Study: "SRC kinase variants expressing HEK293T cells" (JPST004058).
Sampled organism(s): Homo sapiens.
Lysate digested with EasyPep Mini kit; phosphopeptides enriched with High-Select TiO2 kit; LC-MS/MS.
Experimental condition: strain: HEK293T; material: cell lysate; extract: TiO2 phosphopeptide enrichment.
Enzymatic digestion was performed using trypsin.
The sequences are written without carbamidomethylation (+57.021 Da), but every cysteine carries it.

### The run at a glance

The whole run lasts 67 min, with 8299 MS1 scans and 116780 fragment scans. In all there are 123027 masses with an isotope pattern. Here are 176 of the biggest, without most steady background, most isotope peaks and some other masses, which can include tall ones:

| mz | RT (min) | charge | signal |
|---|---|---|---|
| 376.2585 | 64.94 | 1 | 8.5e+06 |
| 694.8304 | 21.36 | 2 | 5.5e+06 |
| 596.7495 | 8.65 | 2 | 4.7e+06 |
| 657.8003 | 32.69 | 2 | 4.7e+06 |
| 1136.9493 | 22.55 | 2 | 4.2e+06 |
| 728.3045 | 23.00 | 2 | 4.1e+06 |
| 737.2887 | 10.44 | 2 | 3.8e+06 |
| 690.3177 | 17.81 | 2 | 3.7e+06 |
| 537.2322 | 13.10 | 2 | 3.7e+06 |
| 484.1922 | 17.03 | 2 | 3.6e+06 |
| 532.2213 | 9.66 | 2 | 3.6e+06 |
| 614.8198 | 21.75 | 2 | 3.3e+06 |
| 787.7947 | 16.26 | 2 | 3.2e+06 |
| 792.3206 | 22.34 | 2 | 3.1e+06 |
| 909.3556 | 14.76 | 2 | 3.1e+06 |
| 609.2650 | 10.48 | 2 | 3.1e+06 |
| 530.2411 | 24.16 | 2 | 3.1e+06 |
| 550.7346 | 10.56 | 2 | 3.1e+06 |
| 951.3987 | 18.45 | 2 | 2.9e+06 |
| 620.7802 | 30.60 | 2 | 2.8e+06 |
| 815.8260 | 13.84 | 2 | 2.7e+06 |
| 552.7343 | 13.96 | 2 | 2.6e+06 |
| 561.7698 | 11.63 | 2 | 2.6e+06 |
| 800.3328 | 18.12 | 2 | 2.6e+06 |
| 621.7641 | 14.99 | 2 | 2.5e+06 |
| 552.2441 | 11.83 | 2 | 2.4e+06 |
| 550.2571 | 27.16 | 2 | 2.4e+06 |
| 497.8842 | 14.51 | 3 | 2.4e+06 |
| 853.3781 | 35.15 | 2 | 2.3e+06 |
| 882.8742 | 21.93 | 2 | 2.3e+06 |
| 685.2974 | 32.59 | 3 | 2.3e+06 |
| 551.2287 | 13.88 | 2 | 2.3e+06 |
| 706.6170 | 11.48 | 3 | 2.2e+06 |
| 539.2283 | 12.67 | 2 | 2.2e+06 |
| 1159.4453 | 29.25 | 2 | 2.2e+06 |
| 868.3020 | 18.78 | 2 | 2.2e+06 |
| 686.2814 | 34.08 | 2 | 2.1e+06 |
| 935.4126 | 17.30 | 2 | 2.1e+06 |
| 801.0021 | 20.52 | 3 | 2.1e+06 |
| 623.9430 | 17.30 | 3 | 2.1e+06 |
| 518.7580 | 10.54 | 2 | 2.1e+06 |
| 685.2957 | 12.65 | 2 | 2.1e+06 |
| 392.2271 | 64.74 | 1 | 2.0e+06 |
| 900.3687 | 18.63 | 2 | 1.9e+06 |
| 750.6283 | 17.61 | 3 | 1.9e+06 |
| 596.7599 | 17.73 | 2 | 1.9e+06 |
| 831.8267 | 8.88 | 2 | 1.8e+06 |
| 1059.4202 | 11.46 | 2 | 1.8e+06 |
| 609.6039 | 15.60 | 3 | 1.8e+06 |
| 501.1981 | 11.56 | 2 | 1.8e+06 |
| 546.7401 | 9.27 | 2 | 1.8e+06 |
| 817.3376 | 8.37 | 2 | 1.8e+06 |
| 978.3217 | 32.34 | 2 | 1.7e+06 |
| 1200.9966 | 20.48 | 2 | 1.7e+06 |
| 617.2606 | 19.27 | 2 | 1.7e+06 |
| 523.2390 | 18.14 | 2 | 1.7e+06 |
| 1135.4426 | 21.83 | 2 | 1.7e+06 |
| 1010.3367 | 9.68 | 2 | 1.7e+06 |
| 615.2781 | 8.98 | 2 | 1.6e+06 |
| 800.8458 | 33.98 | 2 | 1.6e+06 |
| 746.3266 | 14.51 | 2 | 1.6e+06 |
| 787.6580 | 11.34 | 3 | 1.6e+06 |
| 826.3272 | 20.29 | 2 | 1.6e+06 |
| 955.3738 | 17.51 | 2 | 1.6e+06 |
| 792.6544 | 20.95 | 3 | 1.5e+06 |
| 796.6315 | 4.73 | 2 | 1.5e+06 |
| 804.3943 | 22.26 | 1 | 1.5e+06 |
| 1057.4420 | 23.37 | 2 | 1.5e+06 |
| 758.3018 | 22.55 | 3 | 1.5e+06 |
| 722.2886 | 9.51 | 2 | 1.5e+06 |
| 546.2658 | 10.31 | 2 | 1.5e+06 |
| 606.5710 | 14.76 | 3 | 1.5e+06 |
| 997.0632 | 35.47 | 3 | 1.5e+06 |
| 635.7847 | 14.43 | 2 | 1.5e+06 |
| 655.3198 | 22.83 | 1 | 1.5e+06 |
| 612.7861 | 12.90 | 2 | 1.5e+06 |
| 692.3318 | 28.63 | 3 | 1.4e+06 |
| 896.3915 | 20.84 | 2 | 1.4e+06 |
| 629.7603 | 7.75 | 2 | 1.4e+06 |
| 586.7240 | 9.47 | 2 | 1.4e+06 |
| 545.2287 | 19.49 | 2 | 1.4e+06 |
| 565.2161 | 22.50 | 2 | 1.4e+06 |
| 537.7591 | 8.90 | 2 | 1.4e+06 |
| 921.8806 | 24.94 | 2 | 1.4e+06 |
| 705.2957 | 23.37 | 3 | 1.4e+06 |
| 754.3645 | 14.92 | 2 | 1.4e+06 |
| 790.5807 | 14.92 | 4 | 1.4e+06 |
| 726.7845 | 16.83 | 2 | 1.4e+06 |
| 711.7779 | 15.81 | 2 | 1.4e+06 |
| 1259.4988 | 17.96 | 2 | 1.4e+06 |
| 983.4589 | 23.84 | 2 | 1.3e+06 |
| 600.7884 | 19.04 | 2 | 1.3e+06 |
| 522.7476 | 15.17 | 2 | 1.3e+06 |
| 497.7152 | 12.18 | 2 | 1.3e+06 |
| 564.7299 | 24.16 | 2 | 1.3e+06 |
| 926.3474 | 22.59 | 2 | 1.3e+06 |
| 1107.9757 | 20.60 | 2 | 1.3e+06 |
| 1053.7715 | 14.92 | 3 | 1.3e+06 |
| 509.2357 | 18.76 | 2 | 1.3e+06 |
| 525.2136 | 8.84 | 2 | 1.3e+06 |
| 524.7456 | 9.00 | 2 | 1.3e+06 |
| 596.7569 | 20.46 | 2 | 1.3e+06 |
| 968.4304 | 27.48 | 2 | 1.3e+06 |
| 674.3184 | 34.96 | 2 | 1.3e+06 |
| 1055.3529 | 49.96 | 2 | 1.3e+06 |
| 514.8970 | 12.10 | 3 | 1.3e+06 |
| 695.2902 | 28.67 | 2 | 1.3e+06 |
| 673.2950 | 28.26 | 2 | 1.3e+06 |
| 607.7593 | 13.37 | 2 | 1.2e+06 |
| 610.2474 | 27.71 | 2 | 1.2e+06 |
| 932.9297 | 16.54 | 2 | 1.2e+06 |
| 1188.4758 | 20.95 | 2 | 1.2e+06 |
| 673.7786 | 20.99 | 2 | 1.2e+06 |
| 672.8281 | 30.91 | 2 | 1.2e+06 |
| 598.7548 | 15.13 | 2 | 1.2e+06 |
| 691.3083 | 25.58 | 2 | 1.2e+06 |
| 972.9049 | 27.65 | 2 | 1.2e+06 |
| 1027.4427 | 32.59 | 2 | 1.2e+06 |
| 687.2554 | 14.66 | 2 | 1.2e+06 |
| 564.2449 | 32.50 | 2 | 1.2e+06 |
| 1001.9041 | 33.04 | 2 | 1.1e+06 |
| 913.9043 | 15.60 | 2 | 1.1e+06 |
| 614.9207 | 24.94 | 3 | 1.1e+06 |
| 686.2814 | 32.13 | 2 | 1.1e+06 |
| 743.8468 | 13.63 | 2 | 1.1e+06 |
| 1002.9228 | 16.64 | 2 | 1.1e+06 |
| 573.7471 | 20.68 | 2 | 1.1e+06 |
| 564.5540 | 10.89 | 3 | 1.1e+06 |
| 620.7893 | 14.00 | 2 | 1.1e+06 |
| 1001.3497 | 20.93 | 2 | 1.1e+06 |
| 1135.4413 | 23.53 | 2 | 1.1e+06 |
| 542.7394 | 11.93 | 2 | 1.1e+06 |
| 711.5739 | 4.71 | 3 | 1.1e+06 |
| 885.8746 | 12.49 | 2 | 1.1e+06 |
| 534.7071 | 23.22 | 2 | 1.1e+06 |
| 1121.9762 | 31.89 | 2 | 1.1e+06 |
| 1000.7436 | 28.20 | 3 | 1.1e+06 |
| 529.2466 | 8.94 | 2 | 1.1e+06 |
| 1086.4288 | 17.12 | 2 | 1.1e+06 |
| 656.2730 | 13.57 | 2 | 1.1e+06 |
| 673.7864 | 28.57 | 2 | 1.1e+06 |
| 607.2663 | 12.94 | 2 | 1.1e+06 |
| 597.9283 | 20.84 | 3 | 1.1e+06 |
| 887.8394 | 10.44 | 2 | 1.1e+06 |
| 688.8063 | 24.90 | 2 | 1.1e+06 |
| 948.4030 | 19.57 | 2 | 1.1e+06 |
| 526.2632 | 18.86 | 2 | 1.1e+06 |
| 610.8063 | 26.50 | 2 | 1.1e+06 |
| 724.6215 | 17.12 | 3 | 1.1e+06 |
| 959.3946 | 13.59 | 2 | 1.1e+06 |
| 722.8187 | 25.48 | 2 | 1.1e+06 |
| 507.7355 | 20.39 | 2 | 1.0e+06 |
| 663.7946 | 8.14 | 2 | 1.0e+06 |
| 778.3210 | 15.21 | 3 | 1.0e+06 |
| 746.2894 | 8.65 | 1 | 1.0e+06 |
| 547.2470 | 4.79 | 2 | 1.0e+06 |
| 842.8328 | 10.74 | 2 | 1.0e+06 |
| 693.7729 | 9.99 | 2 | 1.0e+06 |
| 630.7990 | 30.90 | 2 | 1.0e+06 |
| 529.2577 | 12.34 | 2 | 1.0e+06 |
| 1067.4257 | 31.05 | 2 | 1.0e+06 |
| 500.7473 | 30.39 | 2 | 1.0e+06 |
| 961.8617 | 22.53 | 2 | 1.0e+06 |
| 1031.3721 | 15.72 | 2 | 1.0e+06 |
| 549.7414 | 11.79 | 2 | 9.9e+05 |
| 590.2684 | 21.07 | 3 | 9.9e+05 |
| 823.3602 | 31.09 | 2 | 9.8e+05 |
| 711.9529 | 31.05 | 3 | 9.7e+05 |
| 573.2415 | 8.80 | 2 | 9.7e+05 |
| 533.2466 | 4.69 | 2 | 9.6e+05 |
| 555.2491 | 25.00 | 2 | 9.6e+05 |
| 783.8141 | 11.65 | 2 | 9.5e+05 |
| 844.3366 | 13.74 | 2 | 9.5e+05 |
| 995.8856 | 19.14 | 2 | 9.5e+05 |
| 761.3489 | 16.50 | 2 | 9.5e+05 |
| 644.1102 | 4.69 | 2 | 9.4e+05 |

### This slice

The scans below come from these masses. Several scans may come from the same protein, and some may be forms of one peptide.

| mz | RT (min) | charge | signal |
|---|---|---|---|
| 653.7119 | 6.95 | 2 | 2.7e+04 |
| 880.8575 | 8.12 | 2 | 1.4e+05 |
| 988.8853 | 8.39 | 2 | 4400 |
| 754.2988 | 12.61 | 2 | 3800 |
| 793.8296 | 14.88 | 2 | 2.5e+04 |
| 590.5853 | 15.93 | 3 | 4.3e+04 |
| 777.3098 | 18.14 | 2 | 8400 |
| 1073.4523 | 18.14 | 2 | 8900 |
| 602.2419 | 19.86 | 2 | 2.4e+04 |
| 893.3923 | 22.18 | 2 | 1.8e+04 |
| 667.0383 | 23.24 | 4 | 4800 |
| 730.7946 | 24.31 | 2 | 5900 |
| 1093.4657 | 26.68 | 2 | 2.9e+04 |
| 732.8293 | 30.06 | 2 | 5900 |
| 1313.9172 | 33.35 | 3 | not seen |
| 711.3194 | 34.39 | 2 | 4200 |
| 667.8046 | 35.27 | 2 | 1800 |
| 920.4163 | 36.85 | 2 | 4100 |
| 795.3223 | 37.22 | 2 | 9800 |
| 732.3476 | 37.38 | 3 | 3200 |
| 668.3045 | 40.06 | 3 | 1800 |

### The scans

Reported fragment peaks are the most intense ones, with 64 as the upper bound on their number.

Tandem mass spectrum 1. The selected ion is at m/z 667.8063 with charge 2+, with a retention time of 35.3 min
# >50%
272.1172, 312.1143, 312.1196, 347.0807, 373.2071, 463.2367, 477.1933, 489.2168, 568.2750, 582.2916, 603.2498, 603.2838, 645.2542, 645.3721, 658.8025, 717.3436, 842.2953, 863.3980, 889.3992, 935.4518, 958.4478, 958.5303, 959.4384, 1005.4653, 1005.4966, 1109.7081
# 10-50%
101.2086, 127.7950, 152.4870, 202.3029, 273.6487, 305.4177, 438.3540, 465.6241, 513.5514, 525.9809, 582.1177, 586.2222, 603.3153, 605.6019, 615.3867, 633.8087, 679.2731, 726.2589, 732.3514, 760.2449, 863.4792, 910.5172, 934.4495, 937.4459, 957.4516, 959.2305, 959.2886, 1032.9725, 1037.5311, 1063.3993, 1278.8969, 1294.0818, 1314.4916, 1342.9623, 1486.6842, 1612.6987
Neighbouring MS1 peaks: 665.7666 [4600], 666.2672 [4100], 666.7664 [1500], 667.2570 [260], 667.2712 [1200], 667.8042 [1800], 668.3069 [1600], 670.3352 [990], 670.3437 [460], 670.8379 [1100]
Labelled peaks: 312.1196: b3-H2O+; 489.2168: y3+; 586.2222: y4-NH3+; 603.2498: y4+; 603.2838: y10++; 658.8025: parent-H2O++; 732.3514: b7+; 863.3980: y6+; 934.4495: y7+; 1005.4653: y8+
Likeliest peptide: EAEAAFLNVY[Phospho]K
Probability: 99%
Protein: Homeobox protein cut-like 1 (CUX1, P39880)

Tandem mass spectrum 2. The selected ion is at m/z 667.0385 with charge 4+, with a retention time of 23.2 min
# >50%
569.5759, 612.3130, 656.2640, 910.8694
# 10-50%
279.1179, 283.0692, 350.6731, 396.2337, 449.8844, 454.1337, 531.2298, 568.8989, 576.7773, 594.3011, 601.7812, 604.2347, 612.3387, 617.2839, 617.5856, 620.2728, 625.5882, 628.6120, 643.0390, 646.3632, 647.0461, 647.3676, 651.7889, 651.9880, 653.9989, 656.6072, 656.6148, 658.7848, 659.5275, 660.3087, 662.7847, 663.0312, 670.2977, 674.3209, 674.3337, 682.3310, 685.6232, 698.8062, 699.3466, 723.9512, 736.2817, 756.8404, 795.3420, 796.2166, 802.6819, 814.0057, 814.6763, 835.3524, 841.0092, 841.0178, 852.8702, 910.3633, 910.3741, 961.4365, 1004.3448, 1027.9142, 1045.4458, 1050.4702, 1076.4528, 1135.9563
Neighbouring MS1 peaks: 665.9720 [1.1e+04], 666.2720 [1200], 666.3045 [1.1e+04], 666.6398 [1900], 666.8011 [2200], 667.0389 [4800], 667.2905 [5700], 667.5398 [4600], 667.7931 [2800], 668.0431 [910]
Labelled peaks: 396.2337: b4+; 568.8989: y14+++; 576.7773: y10++; 594.3011: b6-H2O+; 612.3130: b6+; 656.2640: y16+++; 662.7847: parent-NH3++++; 663.0312: parent-NH3++++ M+1; 699.3466: b7+; 795.3420: y13++; 835.3524: b14++; 852.8702: y14++; 910.3633: y15++; 910.8694: y15++ M+1; 961.4365: b9+; 1076.4528: b10+
Likeliest peptide: ARPATDSFDDY[Phospho]PPRRGDDSFGDK
Probability: 85%
Protein: Eukaryotic translation initiation factor 4B (EIF4B, P23588)

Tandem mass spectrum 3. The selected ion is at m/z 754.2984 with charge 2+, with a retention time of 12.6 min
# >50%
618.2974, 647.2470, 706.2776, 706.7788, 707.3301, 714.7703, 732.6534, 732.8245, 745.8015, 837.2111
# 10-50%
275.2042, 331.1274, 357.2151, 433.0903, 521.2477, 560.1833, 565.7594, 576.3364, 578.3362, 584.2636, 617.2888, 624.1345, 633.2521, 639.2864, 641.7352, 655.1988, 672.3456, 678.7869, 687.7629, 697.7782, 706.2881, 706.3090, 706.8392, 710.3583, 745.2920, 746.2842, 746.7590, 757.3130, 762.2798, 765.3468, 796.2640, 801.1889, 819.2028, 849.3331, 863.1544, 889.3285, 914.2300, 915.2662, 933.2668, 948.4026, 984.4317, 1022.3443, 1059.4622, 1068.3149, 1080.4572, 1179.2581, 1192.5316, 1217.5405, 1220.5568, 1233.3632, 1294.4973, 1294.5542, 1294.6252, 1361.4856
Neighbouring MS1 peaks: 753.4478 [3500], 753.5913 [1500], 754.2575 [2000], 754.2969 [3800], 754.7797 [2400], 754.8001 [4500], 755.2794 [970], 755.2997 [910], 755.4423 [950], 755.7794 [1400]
Labelled peaks: 275.2042: y2+; 560.1833: b5+; 576.3364: y5+; 647.2470: y10++; 687.7629: y11-H2O++; 745.2920: parent-H2O++; 914.2300: b7-H2O+; 948.4026: y7+; 1233.3632: b10+; 1361.4856: b11+
Likeliest peptide: DVDDDY[Phospho]ETAEKK
Probability: 90%
Protein: AT-rich interactive domain-containing protein 4A (ARID4A, P29374)

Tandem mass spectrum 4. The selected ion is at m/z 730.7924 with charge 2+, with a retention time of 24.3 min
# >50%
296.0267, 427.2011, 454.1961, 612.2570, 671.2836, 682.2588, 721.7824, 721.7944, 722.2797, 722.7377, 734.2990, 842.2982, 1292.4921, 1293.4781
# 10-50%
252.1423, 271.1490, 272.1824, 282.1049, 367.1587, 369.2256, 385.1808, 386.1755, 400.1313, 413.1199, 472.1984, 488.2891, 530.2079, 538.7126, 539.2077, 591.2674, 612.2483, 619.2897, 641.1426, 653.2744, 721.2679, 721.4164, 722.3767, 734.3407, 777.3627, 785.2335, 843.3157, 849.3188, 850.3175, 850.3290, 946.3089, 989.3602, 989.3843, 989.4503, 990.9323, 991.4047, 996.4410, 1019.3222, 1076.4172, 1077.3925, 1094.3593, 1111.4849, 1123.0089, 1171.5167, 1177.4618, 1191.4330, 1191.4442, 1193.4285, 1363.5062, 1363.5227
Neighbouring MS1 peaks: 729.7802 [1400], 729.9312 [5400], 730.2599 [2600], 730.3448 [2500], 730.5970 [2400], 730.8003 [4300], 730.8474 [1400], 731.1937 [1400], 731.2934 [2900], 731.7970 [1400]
Labelled peaks: 367.1587: b4-H2O+; 369.2256: y3+; 454.1961: b5-H2O+; 472.1984: b5+; 538.7126: y8++; 612.2570: y4+; 682.2588: y11++; 721.7824: parent-H2O++; 722.2797: parent-NH3++; 734.2990: b7+; 842.2982: y6+; 849.3188: b8+; 989.3843: y7+; 1076.4172: y8+; 1191.4330: y9+; 1292.4921: y10+; 1363.5227: y11+
Likeliest peptide: PATDSFDDY[Phospho]PPR
Probability: 99%
Protein: Eukaryotic translation initiation factor 4B (EIF4B, P23588)

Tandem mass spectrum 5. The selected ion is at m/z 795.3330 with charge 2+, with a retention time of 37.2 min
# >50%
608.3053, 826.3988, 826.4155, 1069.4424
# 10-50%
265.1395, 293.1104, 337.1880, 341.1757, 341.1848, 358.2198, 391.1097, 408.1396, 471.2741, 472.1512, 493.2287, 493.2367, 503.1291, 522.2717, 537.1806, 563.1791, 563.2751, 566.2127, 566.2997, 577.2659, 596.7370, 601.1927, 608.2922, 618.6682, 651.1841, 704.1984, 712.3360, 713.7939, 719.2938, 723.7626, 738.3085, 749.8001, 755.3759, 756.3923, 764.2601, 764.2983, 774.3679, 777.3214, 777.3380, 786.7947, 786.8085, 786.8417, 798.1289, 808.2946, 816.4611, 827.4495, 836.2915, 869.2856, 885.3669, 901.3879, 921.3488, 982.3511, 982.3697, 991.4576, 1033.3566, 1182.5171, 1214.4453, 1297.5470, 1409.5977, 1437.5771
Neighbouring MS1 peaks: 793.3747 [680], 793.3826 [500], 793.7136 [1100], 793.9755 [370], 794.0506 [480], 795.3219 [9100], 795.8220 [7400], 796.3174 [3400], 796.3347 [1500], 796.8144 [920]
Labelled peaks: 293.1104: b2+; 341.1848: y3-NH3+; 408.1396: b3+; 601.1927: internal EDLY[Phospho]; 608.3053: y5+; 713.7939: y11++; 755.3759: y6+; 764.2601: b5+; 786.8085: parent-NH3++; 826.4155: y7+; 982.3511: b7+; 1069.4424: y8+; 1182.5171: y9+; 1214.4453: b9-H2O+; 1297.5470: y10+
Likeliest peptide: YEDLY[Phospho]AFSYNPK
Probability: 99%
Protein: Phosphatidylinositol-3,5-bisphosphate 3-phosphatase MTMR6 (MTMR6, Q9Y217)

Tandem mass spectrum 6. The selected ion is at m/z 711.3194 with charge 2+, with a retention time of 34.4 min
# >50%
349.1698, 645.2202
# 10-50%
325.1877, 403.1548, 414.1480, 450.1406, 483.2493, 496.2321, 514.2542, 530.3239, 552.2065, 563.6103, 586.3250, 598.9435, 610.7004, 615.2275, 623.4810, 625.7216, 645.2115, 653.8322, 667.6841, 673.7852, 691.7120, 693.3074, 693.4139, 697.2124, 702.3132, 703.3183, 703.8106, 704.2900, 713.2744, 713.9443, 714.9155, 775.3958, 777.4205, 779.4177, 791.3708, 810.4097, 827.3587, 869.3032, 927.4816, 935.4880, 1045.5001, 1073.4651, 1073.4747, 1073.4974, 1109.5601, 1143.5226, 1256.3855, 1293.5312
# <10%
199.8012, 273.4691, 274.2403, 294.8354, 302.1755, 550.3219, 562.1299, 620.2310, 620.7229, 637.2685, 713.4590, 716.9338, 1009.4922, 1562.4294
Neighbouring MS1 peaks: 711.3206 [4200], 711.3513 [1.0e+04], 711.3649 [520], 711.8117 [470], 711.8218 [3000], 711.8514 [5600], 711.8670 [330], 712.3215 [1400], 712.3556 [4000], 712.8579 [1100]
Labelled peaks: 349.1698: y3+; 496.2321: y4+; 645.2202: b4+; 702.3132: parent-H2O++; 777.4205: y7+; 1073.4651: b8+
Likeliest peptide: RNY[Phospho]MPLAFSDK
Probability: 90%
Protein: Dynactin subunit 4 (DCTN4, Q9UJW0)

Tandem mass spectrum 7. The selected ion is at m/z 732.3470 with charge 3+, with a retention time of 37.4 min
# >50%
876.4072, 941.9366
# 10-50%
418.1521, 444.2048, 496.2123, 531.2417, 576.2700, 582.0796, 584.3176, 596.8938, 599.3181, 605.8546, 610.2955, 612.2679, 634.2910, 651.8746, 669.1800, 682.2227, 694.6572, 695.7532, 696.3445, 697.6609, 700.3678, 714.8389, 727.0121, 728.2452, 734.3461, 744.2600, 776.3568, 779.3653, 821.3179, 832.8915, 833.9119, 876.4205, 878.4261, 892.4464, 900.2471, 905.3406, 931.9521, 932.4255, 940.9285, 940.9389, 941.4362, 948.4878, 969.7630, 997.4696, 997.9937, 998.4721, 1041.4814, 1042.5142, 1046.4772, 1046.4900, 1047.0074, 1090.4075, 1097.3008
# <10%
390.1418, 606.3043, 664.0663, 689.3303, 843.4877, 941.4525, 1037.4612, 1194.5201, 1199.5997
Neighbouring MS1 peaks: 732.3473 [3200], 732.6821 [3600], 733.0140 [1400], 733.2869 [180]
Labelled peaks: 444.2048: b4+; 531.2417: b5+; 689.3303: y12++; 776.3568: y14++; 832.8915: y15++; 876.4205: y16++; 932.4255: y17-NH3++; 940.9389: y17++; 941.4362: y17++ M+1; 941.9366: y17++ M+2; 948.4878: y18-H3PO4++; 997.4696: y18++; 1046.4900: b10+
Likeliest peptide: NSLESISSIDRELS[Phospho]PEGPGK
Probability: 90%
Protein: Protein scribble homolog (SCRIB, Q14160)

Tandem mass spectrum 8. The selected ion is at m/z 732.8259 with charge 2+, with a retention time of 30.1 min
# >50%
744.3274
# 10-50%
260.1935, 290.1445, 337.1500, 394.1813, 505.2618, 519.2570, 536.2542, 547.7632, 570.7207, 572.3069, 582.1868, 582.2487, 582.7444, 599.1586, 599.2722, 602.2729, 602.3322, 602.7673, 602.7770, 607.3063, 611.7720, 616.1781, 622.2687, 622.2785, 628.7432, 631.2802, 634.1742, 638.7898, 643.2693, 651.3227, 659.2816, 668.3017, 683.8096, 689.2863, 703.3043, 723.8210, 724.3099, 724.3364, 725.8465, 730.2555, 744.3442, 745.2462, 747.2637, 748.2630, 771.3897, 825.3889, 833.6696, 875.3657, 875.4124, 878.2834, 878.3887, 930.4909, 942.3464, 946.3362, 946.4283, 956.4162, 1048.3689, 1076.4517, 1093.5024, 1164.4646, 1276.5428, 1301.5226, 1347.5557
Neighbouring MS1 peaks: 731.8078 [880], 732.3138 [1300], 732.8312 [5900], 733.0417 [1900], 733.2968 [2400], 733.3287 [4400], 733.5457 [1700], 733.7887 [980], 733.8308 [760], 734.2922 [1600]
Labelled peaks: 582.2487: y10++; 638.7898: y11++; 703.3043: b7-H2O+; 723.8210: parent-H2O++; 724.3099: parent-NH3++; 744.3274: y6+; 875.3657: y7+; 1076.4517: y9+; 1276.5428: y11+; 1301.5226: b12-NH3+
Likeliest peptide: STLSSNMPY[Phospho]GLSK
Probability: 60%
Protein: AT-rich interactive domain-containing protein 4A (ARID4A, P29374), if the peptide is right

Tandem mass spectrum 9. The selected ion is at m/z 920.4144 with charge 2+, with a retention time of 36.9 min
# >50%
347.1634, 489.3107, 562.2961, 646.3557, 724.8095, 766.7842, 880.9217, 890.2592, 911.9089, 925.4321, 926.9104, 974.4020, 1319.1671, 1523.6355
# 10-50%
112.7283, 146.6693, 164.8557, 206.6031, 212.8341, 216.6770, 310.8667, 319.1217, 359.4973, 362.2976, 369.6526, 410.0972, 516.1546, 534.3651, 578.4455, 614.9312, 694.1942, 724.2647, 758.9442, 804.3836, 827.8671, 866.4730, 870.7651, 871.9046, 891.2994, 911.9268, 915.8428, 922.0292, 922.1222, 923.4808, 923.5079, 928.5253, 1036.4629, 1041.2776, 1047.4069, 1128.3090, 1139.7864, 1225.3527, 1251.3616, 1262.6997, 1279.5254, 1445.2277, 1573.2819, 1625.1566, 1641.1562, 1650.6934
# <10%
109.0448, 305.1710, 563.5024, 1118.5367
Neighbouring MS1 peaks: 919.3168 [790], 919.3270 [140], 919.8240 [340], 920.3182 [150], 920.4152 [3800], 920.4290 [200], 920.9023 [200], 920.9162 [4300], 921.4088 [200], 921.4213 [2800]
Labelled peaks: 646.3557: b5+; 804.3836: y7+; 911.9089: parent-NH3++; 1036.4629: b7+; 1047.4069: y8+; 1279.5254: b9+; 1523.6355: b11+
Likeliest peptide: KFLQEFY[Phospho]QDDELGK
Probability: 90%
Protein: DNA replication licensing factor MCM7 (MCM7, P33993)

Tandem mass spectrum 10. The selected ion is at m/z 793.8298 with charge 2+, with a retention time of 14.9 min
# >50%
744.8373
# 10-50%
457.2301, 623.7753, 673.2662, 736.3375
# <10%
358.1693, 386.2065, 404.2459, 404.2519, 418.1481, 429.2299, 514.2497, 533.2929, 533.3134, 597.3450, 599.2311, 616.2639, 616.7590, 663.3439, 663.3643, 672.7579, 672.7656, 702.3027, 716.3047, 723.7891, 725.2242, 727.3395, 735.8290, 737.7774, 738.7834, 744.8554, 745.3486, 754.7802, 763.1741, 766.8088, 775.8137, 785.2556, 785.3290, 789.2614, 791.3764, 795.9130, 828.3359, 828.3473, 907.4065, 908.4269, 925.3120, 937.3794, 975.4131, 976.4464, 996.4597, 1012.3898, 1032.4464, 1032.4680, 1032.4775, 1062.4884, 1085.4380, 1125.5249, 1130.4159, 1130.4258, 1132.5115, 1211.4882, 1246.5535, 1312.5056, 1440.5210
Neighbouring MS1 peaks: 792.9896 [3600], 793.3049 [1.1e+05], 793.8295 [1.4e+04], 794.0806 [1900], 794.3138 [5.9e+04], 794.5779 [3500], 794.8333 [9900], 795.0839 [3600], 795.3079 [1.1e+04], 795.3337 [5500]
Labelled peaks: 623.7753: y11-H3PO4++; 672.7579: y11++; 716.3047: b6+; 744.8373: parent-H3PO4++; 1440.5210: b12+
Likeliest peptide: NKPCTDLES[Phospho]GEEK
Probability: 15%
Runners-up: NKPCT[Phospho]DLESGEEK [10%]
Protein: N-acetylneuraminate (7)9-O-acetyltransferase (CASD1, Q96PB1), if the peptide is right

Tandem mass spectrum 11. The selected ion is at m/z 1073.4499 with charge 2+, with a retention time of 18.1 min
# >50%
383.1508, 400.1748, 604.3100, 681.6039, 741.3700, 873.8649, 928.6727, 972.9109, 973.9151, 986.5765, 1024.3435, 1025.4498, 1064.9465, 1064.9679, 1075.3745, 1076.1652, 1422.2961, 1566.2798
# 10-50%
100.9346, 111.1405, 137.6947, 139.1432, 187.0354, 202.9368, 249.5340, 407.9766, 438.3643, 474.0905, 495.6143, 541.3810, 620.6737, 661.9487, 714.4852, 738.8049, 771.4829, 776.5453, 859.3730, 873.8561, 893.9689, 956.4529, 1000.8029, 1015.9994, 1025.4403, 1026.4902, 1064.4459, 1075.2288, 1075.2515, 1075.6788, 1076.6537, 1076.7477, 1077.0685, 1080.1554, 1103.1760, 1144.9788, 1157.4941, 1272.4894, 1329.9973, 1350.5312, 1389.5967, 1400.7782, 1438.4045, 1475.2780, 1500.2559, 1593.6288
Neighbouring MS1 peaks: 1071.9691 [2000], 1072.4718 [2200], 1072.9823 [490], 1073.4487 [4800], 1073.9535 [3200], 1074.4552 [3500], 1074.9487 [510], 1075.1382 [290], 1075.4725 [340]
Labelled peaks: 383.1508: b4-NH3+; 400.1748: b4+; 604.3100: y5+; 741.3700: y6+; 873.8649: y15++; 972.9109: y17++; 1064.4459: parent-H2O++; 1064.9465: parent-NH3++; 1389.5967: y12+
Likeliest peptide: SNPTPMEPTS[Phospho]PGEHQQNSK
Probability: 75%
Runners-up: SNPTPMEPT[Phospho]SPGEHQQNSK [10%]
Protein: Protein FAM193A (FAM193A, P78312)

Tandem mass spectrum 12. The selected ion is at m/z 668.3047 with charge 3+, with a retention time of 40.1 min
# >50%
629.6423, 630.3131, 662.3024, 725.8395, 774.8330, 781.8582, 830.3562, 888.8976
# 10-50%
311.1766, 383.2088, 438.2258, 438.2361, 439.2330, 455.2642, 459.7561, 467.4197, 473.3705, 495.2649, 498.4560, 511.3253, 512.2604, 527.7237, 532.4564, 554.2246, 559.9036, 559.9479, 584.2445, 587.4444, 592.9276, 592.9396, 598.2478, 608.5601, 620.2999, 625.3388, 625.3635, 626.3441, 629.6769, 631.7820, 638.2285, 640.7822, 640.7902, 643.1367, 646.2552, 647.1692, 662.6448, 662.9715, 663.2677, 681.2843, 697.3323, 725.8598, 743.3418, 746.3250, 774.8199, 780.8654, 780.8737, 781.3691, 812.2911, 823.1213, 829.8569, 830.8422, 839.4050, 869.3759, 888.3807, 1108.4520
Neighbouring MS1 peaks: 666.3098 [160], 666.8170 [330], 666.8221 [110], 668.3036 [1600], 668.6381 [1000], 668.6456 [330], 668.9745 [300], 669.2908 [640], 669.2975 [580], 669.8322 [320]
Labelled peaks: 383.2088: y3+; 438.2361: b4-NH3+; 455.2642: b4+; 495.2649: b5-NH3+; 512.2604: y4+; 584.2445: y9-H3PO4++; 625.3388: y5+; 625.3635: b6+; 640.7902: y10-H3PO4++; 662.3024: parent-H2O+++; 697.3323: y11-H3PO4++; 725.8395: y12-H3PO4++; 746.3250: y11++; 774.8330: y12++; 829.8569: y13-H2O++; 830.3562: y13-NH3++; 839.4050: y14-H3PO4++; 888.3807: y14++
Likeliest peptide: QVVQGLLS[Phospho]ETY[Phospho]LEAHR
Probability: 55%
Runners-up: QVVQGLLS[Phospho]ET[Phospho]YLEAHR [30%]; QVVQGLLSET[Phospho]Y[Phospho]LEAHR [15%]
Protein: DNA replication licensing factor MCM7 (MCM7, P33993)

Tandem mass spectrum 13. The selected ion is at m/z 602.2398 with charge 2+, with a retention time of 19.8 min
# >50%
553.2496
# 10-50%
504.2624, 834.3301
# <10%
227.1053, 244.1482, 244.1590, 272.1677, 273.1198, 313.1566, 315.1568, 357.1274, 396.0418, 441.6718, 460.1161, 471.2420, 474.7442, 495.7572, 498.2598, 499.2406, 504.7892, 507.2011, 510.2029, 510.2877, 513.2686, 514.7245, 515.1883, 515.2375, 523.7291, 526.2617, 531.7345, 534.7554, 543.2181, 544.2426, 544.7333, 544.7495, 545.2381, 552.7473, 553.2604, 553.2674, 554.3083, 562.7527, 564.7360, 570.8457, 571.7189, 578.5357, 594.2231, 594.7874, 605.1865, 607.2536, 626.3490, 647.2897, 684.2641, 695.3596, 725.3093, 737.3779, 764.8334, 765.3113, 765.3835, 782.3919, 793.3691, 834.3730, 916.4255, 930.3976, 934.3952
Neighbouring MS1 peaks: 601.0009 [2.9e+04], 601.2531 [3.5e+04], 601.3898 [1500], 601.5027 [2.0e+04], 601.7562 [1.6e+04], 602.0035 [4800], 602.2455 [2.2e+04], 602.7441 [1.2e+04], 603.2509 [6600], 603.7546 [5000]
Labelled peaks: 272.1677: y2+; 313.1566: b3-H3PO4+; 499.2406: b4-H3PO4+; 510.2029: y4+; 515.1883: b8++; 553.2496: parent-H3PO4++; 607.2536: y5+; 695.3596: y6-H3PO4+; 765.3113: b6+; 782.3919: y7-H3PO4+; 834.3301: b7-H3PO4+
Likeliest peptide: S[Phospho]RSWPAS[Phospho]PR
Probability: 90%
Runners-up: SRS[Phospho]WPAS[Phospho]PR [10%]
Protein: Prostate tumor-overexpressed gene 1 protein (PTOV1, Q86YD1)

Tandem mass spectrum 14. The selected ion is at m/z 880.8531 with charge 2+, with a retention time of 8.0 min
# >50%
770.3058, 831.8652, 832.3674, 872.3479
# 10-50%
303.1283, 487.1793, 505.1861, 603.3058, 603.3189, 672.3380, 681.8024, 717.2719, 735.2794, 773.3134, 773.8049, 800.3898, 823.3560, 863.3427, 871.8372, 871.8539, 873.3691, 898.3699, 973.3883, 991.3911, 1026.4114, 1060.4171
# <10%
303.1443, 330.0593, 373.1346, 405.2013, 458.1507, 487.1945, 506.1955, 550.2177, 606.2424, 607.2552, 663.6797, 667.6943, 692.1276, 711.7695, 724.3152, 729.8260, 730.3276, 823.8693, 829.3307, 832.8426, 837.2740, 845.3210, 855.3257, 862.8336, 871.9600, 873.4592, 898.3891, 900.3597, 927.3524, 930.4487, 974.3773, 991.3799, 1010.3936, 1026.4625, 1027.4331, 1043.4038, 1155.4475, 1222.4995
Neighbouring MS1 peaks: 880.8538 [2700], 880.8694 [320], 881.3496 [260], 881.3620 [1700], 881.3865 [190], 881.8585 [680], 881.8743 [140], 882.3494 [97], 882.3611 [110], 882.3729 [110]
Labelled peaks: 303.1283: b3+; 373.1346: b4-NH3+; 405.2013: y5+; 487.1793: b5-H2O+; 505.1861: b5+; 603.3058: y7+; 606.2424: b6+; 672.3380: y8-H3PO4+; 717.2719: b7-H2O+; 724.3152: y15-H3PO4++; 735.2794: b7+; 770.3058: y8+; 773.3134: y15++; 800.3898: y9-H3PO4+; 831.8652: parent-H3PO4++; 832.3674: parent-H3PO4++ M+1; 845.3210: b8-H2O+; 863.3427: b8+; 871.8539: parent-H2O++; 872.3479: parent-NH3++; 898.3699: y9+; 973.3883: b9-H2O+; 974.3773: b9-NH3+; 991.3911: b9+; 1026.4114: y10+; 1060.4171: b10-H3PO4+; 1155.4475: y11+
Likeliest peptide: SQSSDTEQQS[Phospho]PTSGGGK
Probability: 98%
Protein: Eukaryotic translation initiation factor 4B (EIF4B, P23588)

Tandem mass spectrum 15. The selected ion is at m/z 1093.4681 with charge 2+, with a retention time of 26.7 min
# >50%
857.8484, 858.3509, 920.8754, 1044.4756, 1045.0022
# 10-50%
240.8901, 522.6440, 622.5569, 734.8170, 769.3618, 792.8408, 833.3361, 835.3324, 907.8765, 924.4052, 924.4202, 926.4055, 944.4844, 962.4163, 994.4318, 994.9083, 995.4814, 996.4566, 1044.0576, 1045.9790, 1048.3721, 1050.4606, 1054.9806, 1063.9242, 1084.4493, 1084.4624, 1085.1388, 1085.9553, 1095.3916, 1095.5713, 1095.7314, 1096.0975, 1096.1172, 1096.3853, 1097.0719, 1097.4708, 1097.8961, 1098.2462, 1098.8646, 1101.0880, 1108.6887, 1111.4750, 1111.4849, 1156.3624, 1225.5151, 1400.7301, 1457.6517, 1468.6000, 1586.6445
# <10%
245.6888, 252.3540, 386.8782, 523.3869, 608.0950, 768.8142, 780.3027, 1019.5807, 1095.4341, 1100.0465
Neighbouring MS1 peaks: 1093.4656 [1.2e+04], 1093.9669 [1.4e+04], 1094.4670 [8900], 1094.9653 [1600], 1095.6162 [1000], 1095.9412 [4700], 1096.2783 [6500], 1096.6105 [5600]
Labelled peaks: 734.8170: y12++; 833.3361: b8+; 857.8484: y14++; 858.3509: y14++ M+1; 924.4052: y7+; 1044.4756: parent-H3PO4++; 1084.4624: parent-H2O++; 1225.5151: y10+; 1468.6000: y12+
Likeliest peptide: SLGVDMDDKDDAHY[Phospho]AVQAR
Probability: 90%
Protein: GTP-binding protein 4 (GTPBP4, Q9BZE4)

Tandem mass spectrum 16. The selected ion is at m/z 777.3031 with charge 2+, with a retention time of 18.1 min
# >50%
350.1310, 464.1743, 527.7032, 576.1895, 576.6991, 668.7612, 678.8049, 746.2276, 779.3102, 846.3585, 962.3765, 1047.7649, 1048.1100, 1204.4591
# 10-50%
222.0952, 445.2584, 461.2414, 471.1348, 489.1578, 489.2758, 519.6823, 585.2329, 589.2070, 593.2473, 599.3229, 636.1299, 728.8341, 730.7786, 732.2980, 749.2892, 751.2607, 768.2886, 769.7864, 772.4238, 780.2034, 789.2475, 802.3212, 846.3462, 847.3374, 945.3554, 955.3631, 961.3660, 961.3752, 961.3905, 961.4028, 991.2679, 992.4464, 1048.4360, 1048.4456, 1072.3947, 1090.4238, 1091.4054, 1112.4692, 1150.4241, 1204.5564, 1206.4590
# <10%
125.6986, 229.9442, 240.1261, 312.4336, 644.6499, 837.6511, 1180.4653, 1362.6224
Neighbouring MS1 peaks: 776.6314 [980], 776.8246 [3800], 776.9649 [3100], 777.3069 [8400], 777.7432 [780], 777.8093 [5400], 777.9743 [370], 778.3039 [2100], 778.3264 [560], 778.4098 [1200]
Labelled peaks: 350.1310: b3+; 464.1743: b4+; 489.2758: y4+; 576.1895: b5-NH3+; 732.2980: y5+; 768.2886: parent-H2O++; 846.3462: y6+; 961.3752: y7+; 1072.3947: y8-H2O+; 1090.4238: y8+; 1204.4591: y9+
Likeliest peptide: GYENEDNY[Phospho]SNIR
Probability: 99%
Protein: Phosphatidylinositol-3,5-bisphosphate 3-phosphatase MTMR6 (MTMR6, Q9Y217)

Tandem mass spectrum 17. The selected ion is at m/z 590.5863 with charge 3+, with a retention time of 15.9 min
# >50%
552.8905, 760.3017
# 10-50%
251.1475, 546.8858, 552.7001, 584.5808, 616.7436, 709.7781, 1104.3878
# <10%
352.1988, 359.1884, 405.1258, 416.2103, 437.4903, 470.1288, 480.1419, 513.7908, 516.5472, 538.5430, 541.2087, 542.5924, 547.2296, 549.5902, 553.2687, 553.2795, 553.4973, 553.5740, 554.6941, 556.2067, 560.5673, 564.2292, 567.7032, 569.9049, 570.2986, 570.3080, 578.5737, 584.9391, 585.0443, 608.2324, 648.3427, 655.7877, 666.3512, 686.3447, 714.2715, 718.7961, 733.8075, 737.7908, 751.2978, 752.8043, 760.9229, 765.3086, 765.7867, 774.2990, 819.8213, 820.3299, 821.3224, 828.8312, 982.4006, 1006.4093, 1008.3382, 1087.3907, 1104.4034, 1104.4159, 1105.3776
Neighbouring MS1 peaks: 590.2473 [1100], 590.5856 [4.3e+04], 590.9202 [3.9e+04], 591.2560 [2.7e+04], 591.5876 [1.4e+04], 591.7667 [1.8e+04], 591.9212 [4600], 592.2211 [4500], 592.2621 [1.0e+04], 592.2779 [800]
Labelled peaks: 251.1475: b2+; 352.1988: b3+; 416.2103: internal TGEK; 552.7001: y8++; 552.8905: y13+++; 584.5808: parent-H2O+++; 608.2324: y9-NH3++; 616.7436: y9++; 648.3427: b6-H2O+; 666.3512: b6+; 709.7781: y11++; 751.2978: y12-H2O++; 760.3017: y12++; 819.8213: y13-H2O++; 820.3299: y13-H2O++ M+1; 828.8312: y13++; 1104.4034: y8+
Likeliest peptide: IHTGEKPY[Phospho]TCPACR
Probability: 75%
Protein: Transcriptional repressor RHIT (ZNF205, O95201), if the peptide is right

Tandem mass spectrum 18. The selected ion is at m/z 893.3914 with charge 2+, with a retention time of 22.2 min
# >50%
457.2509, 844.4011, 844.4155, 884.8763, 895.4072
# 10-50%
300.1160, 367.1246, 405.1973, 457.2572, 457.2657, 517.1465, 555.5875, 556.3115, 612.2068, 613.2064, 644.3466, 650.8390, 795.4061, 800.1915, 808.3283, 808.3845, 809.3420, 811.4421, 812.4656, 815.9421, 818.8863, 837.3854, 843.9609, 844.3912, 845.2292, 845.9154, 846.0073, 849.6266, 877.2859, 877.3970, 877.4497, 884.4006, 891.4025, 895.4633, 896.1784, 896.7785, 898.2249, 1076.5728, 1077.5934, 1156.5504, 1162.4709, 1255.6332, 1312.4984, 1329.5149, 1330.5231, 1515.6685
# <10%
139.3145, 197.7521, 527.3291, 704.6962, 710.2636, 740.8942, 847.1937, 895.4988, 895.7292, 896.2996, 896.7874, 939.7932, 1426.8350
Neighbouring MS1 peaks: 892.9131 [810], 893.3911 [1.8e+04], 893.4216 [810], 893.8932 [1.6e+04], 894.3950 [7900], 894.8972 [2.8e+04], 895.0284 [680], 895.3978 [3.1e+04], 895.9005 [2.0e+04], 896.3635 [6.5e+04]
Labelled peaks: 457.2509: y4+; 556.3115: y5+; 612.2068: b5+; 808.3283: b7+; 811.4421: y8+; 844.4011: parent-H3PO4++; 884.8763: parent-NH3++; 1076.5728: y11-H3PO4+; 1156.5504: y11-H2O+; 1312.4984: b12-NH3+; 1329.5149: b12+
Likeliest peptide: RNSSS[Phospho]PVS[Phospho]PASVPGQR
Probability: 50%
Runners-up: RNSS[Phospho]SPVS[Phospho]PASVPGQR [15%]; RNS[Phospho]SSPVS[Phospho]PASVPGQR [10%]; RNSSS[Phospho]PVSPAS[Phospho]VPGQR [5%]
Protein: Probable E3 ubiquitin-protein ligase IRF2BPL (IRF2BPL, Q9H1B7)

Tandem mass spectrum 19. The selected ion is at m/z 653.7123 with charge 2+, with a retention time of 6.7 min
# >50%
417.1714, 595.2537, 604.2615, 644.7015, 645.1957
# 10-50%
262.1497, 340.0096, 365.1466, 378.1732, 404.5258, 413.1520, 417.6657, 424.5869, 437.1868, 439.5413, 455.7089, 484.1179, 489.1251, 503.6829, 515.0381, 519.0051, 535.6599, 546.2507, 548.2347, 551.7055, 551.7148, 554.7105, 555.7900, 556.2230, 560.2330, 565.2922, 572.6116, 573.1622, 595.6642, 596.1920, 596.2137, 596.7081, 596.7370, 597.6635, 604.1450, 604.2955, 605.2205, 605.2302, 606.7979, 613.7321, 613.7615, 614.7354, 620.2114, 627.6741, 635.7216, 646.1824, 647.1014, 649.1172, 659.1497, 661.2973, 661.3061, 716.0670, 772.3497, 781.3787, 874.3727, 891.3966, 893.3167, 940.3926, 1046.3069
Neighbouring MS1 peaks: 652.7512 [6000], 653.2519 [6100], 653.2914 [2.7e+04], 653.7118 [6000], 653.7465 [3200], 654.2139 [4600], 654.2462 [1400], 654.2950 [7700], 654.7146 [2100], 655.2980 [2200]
Labelled peaks: 262.1497: y2+; 417.1714: y6++; 596.1920: y8++; 620.2114: y4+; 644.7015: parent-H2O++; 645.1957: parent-NH3++
Likeliest peptide: DY[Phospho]DRGY[Phospho]DSR
Probability: 90%
Protein: Eukaryotic translation initiation factor 4B (EIF4B, P23588)

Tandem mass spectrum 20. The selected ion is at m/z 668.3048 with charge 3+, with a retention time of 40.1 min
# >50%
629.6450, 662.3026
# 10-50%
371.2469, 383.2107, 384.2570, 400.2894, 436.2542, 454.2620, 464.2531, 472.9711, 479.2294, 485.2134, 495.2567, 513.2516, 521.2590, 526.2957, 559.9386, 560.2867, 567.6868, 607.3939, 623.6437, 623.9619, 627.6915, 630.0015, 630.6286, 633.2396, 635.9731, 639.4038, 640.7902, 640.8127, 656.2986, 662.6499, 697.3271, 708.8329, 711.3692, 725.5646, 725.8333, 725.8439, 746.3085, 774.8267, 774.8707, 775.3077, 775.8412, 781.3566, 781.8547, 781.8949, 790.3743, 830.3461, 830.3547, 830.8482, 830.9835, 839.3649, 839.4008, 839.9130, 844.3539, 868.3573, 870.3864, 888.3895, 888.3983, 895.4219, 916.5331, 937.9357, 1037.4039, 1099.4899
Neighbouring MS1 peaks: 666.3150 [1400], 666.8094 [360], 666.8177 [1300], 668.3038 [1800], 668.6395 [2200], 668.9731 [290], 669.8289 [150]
Labelled peaks: 383.2107: y3+; 485.2134: y7++; 495.2567: b5-NH3+; 633.2396: y9++; 640.7902: y10-H3PO4++; 662.3026: parent-H2O+++; 697.3271: y11-H3PO4++; 725.8439: y12-H3PO4++; 746.3085: y11++; 774.8267: y12++; 830.3461: y13-NH3++; 839.4008: y14-H3PO4++; 868.3573: y6+; 888.3895: y14++; 937.9357: y15++
Likeliest peptide: QVVQGLLS[Phospho]ETY[Phospho]LEAHR
Probability: 95%
Protein: DNA replication licensing factor MCM7 (MCM7, P33993)

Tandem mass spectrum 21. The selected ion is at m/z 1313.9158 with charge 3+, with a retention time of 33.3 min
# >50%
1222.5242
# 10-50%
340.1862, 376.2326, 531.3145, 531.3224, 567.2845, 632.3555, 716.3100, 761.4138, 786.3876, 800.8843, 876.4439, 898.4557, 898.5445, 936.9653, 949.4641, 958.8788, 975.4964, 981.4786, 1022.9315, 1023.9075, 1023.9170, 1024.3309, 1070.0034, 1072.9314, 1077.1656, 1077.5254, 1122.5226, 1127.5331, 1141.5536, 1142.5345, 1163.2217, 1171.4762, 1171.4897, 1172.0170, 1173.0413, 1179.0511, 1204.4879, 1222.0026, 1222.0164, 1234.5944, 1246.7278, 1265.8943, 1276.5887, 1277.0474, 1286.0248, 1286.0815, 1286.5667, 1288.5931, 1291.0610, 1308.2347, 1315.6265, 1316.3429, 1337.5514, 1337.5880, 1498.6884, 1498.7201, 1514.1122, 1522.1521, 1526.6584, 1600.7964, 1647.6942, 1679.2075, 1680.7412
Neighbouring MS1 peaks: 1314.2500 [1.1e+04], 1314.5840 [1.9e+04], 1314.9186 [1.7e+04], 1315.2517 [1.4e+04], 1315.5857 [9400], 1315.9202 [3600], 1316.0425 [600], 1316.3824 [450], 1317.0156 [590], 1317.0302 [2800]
Labelled peaks: none made
Likeliest peptide: unknown

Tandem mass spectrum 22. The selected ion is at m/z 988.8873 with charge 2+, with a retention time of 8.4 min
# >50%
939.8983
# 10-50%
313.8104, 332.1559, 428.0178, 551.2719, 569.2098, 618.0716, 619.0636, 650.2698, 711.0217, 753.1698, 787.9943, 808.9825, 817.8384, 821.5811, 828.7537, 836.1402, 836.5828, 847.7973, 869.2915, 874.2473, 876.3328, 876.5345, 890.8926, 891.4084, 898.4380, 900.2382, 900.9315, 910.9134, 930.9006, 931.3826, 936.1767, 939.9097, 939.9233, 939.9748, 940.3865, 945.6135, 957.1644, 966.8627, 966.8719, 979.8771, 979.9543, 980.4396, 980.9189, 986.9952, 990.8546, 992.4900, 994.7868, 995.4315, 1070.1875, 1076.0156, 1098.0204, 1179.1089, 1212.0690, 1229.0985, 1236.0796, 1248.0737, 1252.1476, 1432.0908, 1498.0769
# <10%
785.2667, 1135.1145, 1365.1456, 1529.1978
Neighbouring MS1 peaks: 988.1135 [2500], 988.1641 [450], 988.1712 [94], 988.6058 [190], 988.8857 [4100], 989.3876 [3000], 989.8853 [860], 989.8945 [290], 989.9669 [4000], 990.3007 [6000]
Labelled peaks: none made
Likeliest peptide: no confident match

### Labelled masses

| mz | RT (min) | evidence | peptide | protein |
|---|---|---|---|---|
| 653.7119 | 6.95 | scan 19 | DY[Phospho]DRGY[Phospho]DSR | EIF4B |
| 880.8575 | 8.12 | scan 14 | SQSSDTEQQS[Phospho]PTSGGGK | EIF4B |
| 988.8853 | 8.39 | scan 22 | unknown | - |
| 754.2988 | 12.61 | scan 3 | DVDDDY[Phospho]ETAEKK | ARID4A |
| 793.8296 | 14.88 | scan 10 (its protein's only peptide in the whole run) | NKPCTDLES[Phospho]GEEK (only a guess) | CASD1, if the peptide is right (rests on one peptide) |
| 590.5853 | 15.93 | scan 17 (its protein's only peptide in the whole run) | IHTGEKPY[Phospho]TCPACR (uncertain) | ZNF205, if the peptide is right (rests on one peptide) |
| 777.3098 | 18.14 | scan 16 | GYENEDNY[Phospho]SNIR | MTMR6 |
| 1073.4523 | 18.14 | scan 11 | SNPTPMEPTS[Phospho]PGEHQQNSK (site uncertain) | FAM193A |
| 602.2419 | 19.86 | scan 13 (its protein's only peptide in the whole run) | S[Phospho]RSWPAS[Phospho]PR (site uncertain) | PTOV1 (rests on one peptide) |
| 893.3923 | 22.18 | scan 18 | RNSSS[Phospho]PVS[Phospho]PASVPGQR (site uncertain) | IRF2BPL |
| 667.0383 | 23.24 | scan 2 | ARPATDSFDDY[Phospho]PPRRGDDSFGDK | EIF4B |
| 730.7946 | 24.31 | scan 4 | PATDSFDDY[Phospho]PPR | EIF4B |
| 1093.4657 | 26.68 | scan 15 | SLGVDMDDKDDAHY[Phospho]AVQAR | GTPBP4 |
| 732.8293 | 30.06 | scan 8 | STLSSNMPY[Phospho]GLSK (uncertain) | ARID4A, if the peptide is right |
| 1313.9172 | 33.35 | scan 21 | unknown | - |
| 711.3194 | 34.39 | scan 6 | RNY[Phospho]MPLAFSDK | DCTN4 |
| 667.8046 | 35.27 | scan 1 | EAEAAFLNVY[Phospho]K | CUX1 |
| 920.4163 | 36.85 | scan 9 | KFLQEFY[Phospho]QDDELGK | MCM7 |
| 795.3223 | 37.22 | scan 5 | YEDLY[Phospho]AFSYNPK | MTMR6 |
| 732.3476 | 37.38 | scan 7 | NSLESISSIDRELS[Phospho]PEGPGK | SCRIB |
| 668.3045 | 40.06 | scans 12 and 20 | QVVQGLLS[Phospho]ETY[Phospho]LEAHR | MCM7 |

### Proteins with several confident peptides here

- Scans 2, 4, 14 and 19: 4 peptides of Eukaryotic translation initiation factor 4B (EIF4B, P23588). These scans cover residues 201-223, 265-273 and 495-511 of its 611 residues.
- Scans 5 and 16: 2 peptides of Phosphatidylinositol-3,5-bisphosphate 3-phosphatase MTMR6 (MTMR6, Q9Y217). These scans cover residues 104-115 and 254-265 of its 621 residues.
- Scans 9, 12 and 20: 2 peptides of DNA replication licensing factor MCM7 (MCM7, P33993). These scans cover residues 15-28 and 287-302 of its 719 residues.